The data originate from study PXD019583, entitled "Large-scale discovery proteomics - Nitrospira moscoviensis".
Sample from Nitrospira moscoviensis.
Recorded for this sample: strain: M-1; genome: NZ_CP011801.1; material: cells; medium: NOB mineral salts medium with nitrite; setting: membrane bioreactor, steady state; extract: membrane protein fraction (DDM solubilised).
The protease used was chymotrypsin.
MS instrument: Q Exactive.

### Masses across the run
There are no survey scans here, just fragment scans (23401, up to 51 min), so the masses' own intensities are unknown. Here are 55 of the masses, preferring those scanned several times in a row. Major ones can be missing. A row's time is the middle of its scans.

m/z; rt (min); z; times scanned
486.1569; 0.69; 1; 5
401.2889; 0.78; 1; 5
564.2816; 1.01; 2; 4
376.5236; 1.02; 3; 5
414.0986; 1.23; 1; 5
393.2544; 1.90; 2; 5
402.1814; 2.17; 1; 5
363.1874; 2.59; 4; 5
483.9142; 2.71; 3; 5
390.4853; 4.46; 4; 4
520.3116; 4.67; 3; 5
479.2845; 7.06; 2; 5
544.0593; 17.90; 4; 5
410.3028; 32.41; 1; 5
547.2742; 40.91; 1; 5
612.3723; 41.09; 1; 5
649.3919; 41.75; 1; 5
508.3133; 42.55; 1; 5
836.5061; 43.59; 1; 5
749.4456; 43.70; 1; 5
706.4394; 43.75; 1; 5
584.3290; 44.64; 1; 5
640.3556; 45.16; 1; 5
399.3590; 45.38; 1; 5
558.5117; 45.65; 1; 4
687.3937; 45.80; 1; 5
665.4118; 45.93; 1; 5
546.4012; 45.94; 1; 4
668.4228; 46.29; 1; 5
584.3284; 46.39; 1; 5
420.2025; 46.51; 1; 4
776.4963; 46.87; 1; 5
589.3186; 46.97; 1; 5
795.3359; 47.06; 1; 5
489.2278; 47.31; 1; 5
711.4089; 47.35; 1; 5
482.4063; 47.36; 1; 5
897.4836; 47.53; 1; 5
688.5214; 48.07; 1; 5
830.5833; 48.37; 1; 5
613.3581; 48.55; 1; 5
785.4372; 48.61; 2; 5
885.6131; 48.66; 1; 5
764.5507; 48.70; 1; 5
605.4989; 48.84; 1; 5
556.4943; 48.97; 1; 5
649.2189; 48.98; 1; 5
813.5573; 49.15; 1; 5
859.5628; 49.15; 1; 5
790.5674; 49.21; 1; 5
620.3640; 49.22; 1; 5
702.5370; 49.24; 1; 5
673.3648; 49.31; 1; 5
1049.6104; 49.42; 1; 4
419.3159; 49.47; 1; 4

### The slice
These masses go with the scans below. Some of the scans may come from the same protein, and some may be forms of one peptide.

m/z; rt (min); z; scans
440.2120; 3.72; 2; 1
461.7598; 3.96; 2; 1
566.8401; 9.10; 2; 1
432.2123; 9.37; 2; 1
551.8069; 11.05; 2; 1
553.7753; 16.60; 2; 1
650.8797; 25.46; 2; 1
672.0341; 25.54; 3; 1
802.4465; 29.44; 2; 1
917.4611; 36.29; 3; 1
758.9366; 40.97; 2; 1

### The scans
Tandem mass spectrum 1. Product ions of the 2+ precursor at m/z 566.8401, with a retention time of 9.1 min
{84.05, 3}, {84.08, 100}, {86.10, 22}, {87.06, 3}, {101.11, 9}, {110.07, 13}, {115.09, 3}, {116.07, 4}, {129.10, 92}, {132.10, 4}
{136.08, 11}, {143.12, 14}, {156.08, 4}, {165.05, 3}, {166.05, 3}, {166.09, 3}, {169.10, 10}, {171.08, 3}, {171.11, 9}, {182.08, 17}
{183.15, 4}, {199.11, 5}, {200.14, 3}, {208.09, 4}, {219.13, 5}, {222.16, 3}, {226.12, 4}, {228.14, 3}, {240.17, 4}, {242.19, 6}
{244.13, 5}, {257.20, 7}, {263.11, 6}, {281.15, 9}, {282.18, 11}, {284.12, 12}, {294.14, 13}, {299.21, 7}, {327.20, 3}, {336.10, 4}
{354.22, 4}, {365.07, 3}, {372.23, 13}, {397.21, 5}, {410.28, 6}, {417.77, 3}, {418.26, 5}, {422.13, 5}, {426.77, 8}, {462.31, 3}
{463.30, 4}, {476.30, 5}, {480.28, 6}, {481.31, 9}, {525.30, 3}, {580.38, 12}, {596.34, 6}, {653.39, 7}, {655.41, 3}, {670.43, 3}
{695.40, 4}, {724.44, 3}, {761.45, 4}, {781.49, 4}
Assignment: KKDPAIKAVY
Match confidence: 0.99
Source protein: Serine-glyoxylate transaminase (sgaA, A0A0K2GGS4)
Peak annotations: immonium K-NH3 at 84.08; immonium L/I at 86.10; y1 at 182.08; b3 at 372.23; int(PAIKAV) at 580.38; int(DPA) at 284.12; int(PAI) at 282.18; immonium Y at 136.08; int(PAIKA) at 481.31; a1 at 101.11; y2 at 281.15; b8 2+ at 426.77; b2 at 257.20; b6 at 653.39; int(KAV) at 299.21; int(PAIK) at 410.28; y4 at 480.28; int(DPAI) at 397.21; b9 2+ at 476.30; b8-NH3 2+ at 418.26; b2-NH3 at 240.17; b3-H2O at 354.22; y7 at 761.45; b7 at 781.49; b8-H2O 2+ at 417.77; b6 2+ at 327.20

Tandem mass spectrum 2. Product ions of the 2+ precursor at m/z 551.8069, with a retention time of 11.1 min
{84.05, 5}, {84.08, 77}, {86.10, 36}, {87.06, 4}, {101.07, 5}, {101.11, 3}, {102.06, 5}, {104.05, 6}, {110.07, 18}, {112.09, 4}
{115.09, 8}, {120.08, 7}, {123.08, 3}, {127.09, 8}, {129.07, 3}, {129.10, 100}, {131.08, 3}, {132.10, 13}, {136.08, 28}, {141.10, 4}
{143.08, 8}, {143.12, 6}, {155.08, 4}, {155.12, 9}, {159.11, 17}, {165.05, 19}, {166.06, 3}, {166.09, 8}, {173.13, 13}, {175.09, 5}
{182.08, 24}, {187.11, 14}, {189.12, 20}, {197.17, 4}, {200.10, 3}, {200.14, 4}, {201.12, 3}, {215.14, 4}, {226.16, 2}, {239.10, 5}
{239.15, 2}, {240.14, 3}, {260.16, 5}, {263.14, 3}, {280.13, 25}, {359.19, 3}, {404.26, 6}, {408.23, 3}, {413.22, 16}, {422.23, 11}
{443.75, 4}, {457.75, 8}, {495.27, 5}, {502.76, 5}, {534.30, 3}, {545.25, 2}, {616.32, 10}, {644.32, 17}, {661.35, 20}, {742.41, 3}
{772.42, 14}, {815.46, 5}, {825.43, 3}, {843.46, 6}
Assignment: AMREGVKAAGL
Match confidence: 0.99
Source protein: Serine-glyoxylate transaminase (sgaA, A0A0K2GGS4)
Peak annotations: immonium K-NH3 at 84.08; immonium L/I at 86.10; y2 at 189.12; b6 at 644.32; b8-H2O 2+ at 413.22; b7 at 772.42; y1 at 132.10; b8 2+ at 422.23; a6 at 616.32; b9 2+ at 457.75; immonium M at 104.05; b8 at 843.46; a2 at 175.09; a8 at 815.46; immonium E-H2O at 84.05; immonium E at 102.06; y3 at 260.16; immonium R-NH3 at 112.09; int(AAG) at 200.10; immonium K at 101.11; b3 at 359.19; b5 at 545.25

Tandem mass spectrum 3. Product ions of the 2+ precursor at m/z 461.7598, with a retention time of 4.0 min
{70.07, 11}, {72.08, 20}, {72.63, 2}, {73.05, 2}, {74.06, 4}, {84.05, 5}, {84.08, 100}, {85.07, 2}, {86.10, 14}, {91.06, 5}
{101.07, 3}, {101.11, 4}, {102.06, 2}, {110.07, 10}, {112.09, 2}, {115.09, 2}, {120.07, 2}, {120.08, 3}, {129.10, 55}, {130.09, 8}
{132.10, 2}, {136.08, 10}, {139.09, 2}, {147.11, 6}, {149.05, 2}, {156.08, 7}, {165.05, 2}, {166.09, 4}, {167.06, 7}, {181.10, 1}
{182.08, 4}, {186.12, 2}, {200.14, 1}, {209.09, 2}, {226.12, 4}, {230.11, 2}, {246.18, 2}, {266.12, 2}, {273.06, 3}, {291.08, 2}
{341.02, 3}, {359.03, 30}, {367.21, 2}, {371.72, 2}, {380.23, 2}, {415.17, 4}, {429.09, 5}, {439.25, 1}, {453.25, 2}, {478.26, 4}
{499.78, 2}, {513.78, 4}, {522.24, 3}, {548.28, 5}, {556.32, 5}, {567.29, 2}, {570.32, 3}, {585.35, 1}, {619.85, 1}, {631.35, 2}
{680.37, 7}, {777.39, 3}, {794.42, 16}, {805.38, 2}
Assignment: KNLRTQY
Match confidence: 0.90
Source protein: Serine-glyoxylate transaminase (sgaA, A0A0K2GGS4)
Peak annotations: immonium K-NH3 at 84.08; y6 at 794.42; immonium L/I at 86.10; immonium Y at 136.08; y5 at 680.37; immonium Q-NH3 at 84.05; a1 at 101.11; immonium T at 74.06; b2-NH3 at 226.12; y1 at 182.08; immonium Q at 101.07; y6-NH3 at 777.39; immonium R-NH3 at 112.09; y4 at 567.29; p-NH3 2+ at 453.25

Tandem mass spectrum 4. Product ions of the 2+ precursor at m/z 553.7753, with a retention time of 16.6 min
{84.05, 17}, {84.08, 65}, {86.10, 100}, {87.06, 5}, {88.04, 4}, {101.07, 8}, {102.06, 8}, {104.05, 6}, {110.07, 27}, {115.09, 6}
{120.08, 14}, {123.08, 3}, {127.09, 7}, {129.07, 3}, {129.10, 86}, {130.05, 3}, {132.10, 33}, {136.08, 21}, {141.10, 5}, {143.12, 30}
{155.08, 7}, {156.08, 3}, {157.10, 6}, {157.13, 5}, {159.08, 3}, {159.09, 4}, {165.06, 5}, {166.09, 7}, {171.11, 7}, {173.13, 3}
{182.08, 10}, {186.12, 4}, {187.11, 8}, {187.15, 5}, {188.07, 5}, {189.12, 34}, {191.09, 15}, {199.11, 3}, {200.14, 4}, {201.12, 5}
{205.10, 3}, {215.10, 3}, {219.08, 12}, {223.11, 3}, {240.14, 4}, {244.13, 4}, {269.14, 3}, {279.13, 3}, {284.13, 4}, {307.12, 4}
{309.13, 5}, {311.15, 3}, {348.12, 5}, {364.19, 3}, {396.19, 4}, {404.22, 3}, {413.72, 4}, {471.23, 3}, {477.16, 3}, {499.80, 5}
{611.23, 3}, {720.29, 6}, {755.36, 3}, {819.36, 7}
Assignment: M[Oxidation]AEEKDVVGL
Match confidence: 0.95
Source protein: Iron-sulfur cluster insertion protein ErpA 2 (erpA, A0A0K2GHP6)
Peak annotations: immonium L/I at 86.10; immonium K-NH3 at 84.08; y2 at 189.12; y1 at 132.10; immonium E-H2O at 84.05; a2 at 191.09; b2 at 219.08; immonium E at 102.06; b2-CH4SO at 155.08; y2-H2O at 171.11; b7 at 819.36; b6 at 720.29; immonium M at 104.05; b3 at 348.12; immonium D at 88.04; b3-CH4SO at 284.13; b7-CH4SO at 755.36; b4 at 477.16

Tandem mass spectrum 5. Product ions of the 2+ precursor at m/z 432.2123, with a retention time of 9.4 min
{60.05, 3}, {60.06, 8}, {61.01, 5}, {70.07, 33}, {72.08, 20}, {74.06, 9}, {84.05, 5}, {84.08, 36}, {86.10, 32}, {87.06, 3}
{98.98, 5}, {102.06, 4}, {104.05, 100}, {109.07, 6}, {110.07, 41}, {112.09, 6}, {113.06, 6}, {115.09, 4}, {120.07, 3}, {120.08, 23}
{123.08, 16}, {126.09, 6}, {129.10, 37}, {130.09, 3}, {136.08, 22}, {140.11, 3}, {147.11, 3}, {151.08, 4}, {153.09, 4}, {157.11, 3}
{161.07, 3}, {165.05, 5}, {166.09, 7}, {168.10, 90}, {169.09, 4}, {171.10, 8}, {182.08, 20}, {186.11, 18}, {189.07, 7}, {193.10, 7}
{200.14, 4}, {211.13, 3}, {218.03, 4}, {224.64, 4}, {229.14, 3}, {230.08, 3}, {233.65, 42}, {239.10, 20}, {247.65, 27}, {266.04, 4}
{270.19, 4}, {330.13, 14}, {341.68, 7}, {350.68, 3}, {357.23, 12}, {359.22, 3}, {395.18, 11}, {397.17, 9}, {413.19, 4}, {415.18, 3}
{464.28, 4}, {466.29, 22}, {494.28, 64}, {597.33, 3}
Assignment: RLSHMGY
Match confidence: 0.90
Source protein: Serine-glyoxylate transaminase (sgaA, A0A0K2GGS4)
Peak annotations: immonium M at 104.05; b4 at 494.28; immonium H at 110.07; immonium L/I at 86.10; b4 2+ at 247.65; a4 at 466.29; immonium Y at 136.08; y1 at 182.08; y2 at 239.10; b3 at 357.23; b6 2+ at 341.68; immonium R-NH3 at 112.09; b2 at 270.19; immonium S at 60.05

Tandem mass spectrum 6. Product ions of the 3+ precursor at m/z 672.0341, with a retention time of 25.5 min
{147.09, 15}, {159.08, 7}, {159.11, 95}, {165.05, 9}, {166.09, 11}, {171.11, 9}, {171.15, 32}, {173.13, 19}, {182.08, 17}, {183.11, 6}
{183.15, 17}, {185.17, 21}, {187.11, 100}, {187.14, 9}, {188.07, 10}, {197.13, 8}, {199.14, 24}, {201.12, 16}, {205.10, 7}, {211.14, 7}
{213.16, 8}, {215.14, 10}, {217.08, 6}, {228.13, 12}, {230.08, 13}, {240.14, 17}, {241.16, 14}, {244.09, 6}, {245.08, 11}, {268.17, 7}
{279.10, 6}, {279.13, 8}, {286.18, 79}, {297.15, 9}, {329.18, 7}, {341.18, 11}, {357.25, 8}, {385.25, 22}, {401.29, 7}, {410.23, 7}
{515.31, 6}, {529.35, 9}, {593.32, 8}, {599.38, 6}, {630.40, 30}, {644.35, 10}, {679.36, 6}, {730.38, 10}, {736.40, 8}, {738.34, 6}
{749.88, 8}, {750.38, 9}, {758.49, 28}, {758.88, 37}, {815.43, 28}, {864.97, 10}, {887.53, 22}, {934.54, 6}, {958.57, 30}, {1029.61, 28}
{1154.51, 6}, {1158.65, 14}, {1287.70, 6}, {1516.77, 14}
Assignment: SVVVIGGDEEAAEKTQRLL
Match confidence: 0.99
Source protein: precorrin-2 dehydrogenase (NITMOv2_1745, A0A0K2GB39)
Peak annotations: b2 at 187.11; a2 at 159.11; b3 at 286.18; y14 2+ at 758.88; int(VV-CO) at 171.15; y8 at 958.57; y5 at 630.40; y6 at 758.49; y15 2+ at 815.43; y9 at 1029.61; int(VV) at 199.14; y7 at 887.53; b4 at 385.25; int(VI-CO) at 185.17; y14 at 1516.77; y10 at 1158.65; int(GGD) at 230.08; int(IGG) at 228.13; int(DE) at 245.08; y16 2+ at 864.97; y11 2+ at 644.35; y13 2+ at 730.38; y14-H2O 2+ isotope at 750.38; int(IG) at 171.11; y4 at 529.35; a4 at 357.25; int(VI) at 213.16; y14-H2O 2+ at 749.88; y3 at 401.29; b3-H2O at 268.17; int(AEK) at 329.18; y11 at 1287.70; y9 2+ at 515.31; int(DE-CO) at 217.08

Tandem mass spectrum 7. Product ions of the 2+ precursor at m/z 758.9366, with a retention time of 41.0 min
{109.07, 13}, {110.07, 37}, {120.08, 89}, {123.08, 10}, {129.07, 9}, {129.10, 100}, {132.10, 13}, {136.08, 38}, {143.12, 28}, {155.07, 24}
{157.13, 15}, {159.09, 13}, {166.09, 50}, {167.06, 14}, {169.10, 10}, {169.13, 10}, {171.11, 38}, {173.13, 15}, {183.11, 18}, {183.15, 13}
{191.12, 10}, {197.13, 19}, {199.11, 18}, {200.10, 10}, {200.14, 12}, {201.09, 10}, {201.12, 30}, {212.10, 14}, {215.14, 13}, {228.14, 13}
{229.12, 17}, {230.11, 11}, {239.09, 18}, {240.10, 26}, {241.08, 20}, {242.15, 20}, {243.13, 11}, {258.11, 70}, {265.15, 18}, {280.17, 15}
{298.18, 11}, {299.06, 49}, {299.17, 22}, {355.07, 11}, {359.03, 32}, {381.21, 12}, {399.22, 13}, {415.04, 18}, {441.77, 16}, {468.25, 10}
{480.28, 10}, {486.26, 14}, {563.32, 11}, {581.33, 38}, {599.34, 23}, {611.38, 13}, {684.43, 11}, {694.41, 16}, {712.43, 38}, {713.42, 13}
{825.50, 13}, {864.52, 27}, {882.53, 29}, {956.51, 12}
Assignment: TPTVSLIIGLQEVF
Match confidence: 0.98
Source protein: Serine-glyoxylate transaminase (sgaA, A0A0K2GGS4)
Peak annotations: immonium F at 120.08; y1 at 166.09; a2 at 171.11; b6-H2O at 581.33; b7 at 712.43; b9 at 882.53; b9-H2O at 864.52; b6 at 599.34; int(GLQ) at 299.17; y2 at 265.15; b2 at 199.11; b7-H2O at 694.41; int(PTV-H2O) at 280.17; b5 at 486.26; int(PTVSLI) at 611.38; b4 at 399.22; b8 at 825.50; b4-H2O at 381.21; int(PTV) at 298.18; a7 at 684.43; b5-H2O at 468.25

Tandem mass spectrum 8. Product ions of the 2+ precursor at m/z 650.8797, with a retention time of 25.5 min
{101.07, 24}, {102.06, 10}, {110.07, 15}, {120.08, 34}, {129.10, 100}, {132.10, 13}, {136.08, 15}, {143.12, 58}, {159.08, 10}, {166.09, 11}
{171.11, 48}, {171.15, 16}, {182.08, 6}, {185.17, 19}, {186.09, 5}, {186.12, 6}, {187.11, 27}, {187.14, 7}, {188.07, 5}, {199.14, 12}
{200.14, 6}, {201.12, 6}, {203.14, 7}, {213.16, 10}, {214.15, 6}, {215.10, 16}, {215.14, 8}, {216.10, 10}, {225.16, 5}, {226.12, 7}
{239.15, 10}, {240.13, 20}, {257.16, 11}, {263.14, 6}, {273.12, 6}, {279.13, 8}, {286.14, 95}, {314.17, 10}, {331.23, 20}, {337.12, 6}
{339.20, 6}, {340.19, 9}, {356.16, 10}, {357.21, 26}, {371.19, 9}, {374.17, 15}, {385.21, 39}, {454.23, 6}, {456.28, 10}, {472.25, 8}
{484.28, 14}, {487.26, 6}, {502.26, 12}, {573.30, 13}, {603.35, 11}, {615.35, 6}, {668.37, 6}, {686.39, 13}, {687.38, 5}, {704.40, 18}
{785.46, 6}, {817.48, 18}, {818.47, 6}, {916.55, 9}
Assignment: GLDVVITGSQKAL
Match confidence: 0.99
Source protein: Serine-glyoxylate transaminase (sgaA, A0A0K2GGS4)
Peak annotations: b3 at 286.14; a2 at 143.12; b2 at 171.11; b4 at 385.21; a4 at 357.21; immonium Q at 101.07; y3 at 331.23; y7 at 704.40; y8 at 817.48; int(TGSQ) at 374.17; b5 at 484.28; y1 at 132.10; y7-H2O at 686.39; y6 at 603.35; int(DVV) at 314.17; a5 at 456.28; y9 at 916.55; y2 at 203.14; int(GSQ) at 273.12

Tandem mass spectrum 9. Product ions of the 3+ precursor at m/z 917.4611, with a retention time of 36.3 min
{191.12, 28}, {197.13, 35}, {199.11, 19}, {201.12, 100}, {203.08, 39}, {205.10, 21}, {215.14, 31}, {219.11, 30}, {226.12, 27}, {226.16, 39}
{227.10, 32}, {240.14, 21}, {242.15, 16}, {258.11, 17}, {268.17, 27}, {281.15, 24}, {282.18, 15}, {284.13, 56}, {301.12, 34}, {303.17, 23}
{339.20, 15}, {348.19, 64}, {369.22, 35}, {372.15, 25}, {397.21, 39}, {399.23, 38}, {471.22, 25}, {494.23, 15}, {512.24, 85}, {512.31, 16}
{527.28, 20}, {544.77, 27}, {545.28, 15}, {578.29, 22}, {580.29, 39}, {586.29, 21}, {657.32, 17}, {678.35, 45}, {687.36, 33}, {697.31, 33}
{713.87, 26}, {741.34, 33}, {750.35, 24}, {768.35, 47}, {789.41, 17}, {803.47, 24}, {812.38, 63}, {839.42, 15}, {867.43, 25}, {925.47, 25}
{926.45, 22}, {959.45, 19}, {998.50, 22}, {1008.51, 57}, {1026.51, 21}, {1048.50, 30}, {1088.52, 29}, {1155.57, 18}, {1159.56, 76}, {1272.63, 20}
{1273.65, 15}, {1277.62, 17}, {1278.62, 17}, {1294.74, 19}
Assignment: SLFPKESPSDALTAVSAPEGIDGQAVY picked at isotope +1
Match confidence: 0.90
Source protein: Serine-glyoxylate transaminase (sgaA, A0A0K2GGS4)
Peak annotations: b2 at 201.12; int(PEGID) at 512.24; b11 at 1159.56; b3 at 348.19; int(PEG) at 284.13; b13-H2O 2+ at 678.35; b11 2+ at 580.29; int(DGQ) at 301.12; b13 2+ at 687.36; y10 at 1048.50; b10 at 1088.52; b10 2+ at 544.77; b14-H2O 2+ at 713.87; int(DGQA) at 372.15; y2 at 281.15; b12 at 1272.63; b7 at 789.41

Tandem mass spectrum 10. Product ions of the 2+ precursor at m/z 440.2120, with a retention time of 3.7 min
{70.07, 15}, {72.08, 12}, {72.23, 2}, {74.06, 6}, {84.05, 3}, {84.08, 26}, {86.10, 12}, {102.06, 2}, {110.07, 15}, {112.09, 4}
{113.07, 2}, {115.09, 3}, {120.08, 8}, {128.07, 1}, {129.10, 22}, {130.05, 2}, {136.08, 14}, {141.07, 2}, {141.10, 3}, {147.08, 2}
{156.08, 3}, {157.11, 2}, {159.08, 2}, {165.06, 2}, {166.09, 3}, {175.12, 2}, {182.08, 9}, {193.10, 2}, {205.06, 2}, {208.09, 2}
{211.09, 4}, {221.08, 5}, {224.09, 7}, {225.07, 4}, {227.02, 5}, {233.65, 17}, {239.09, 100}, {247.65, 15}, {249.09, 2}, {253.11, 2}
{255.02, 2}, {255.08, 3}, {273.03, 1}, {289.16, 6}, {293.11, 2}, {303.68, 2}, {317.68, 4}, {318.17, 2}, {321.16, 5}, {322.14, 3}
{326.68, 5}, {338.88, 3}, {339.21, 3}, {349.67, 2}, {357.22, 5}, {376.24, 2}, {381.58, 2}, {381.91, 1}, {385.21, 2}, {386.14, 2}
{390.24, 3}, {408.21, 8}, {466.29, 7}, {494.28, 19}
Against scan 5, this peptide measures about 16.00 Da heavier. Shared peaks include that scan's b3, b4, b4 2+ and y1. Shifted by that mass, divided by the ion's charge: that scan's b6 2+ to 349.67.
Assignment: RLSHM[Oxidation]GY
Match confidence: 0.85
Source protein: Serine-glyoxylate transaminase (sgaA, A0A0K2GGS4)
Peak annotations: b4 at 494.28; immonium H at 110.07; b4 2+ at 247.65; immonium Y at 136.08; immonium L/I at 86.10; y1 at 182.08; p-CH4SO 2+ at 408.21; a4 at 466.29; b5 2+ at 321.16; b3 at 357.22; immonium R-NH3 at 112.09; y3-CH4SO at 322.14; b3-H2O at 339.21; b6 2+ at 349.67; y3 at 386.14

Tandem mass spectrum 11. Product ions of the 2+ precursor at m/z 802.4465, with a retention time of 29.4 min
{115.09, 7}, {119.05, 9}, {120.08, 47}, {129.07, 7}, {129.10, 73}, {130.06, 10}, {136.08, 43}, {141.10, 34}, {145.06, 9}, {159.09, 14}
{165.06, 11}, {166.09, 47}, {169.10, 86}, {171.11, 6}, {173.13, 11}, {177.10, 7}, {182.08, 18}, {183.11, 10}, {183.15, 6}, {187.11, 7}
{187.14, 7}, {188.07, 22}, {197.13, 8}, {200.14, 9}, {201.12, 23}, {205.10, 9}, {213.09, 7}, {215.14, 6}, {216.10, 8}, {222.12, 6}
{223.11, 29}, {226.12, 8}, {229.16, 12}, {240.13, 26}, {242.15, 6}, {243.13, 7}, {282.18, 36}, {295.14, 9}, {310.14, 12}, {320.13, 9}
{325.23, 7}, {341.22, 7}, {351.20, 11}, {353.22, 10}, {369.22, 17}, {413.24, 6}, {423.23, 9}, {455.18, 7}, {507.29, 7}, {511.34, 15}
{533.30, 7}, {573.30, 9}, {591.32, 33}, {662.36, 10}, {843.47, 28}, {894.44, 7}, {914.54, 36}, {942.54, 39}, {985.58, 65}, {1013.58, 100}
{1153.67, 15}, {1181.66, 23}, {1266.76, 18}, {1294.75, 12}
Assignment: ARVAISTSGVAPALSGF
Match confidence: 0.99
Source protein: precorrin-2 dehydrogenase (NITMOv2_1745, A0A0K2GB39)
Peak annotations: b11 at 1013.58; a11 at 985.58; y1 at 166.09; immonium F at 120.08; b10 at 942.54; int(PAL) at 282.18; a10 at 914.54; y6 at 591.32; y2 at 223.11; b9 at 843.47; int(APA) at 240.13; b13 at 1181.66; a14 at 1266.76; int(PALS) at 369.22; a13 at 1153.67; b5 at 511.34; y3 at 310.14; b14 at 1294.75; y7 at 662.36; int(APAL) at 353.22; y4 at 423.23; y6-H2O at 573.30; y2-H2O at 205.10; b11 2+ at 507.29; b9-H2O 2+ at 413.24

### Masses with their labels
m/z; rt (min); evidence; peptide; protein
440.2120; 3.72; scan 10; RLSHM[Oxidation]GY; sgaA
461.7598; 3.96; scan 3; KNLRTQY; sgaA
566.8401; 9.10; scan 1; KKDPAIKAVY; sgaA
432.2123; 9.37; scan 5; RLSHMGY; sgaA
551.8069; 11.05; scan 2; AMREGVKAAGL; sgaA
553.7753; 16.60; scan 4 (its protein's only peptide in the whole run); M[Oxidation]AEEKDVVGL; erpA (rests on one peptide)
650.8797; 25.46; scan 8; GLDVVITGSQKAL; sgaA
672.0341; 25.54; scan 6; SVVVIGGDEEAAEKTQRLL; precorrin-2 dehydrogenase (A0A0K2GB39)
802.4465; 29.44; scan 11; ARVAISTSGVAPALSGF; precorrin-2 dehydrogenase (A0A0K2GB39)
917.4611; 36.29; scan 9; SLFPKESPSDALTAVSAPEGIDGQAVY picked at isotope +1; sgaA
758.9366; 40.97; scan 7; TPTVSLIIGLQEVF; sgaA

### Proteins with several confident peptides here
- Scans 1, 2, 3, 5, 7, 8, 9 and 10: 7 peptides of Serine-glyoxylate transaminase (sgaA, A0A0K2GGS4). These scans cover residues 124-133, 181-193, 239-252, 273-317 and 334-340 of its 380 residues.
- Scans 6 and 11: 2 peptides of precorrin-2 dehydrogenase (NITMOv2_1745, A0A0K2GB39). These scans cover residues 17-35 and 126-142 of its 217 residues.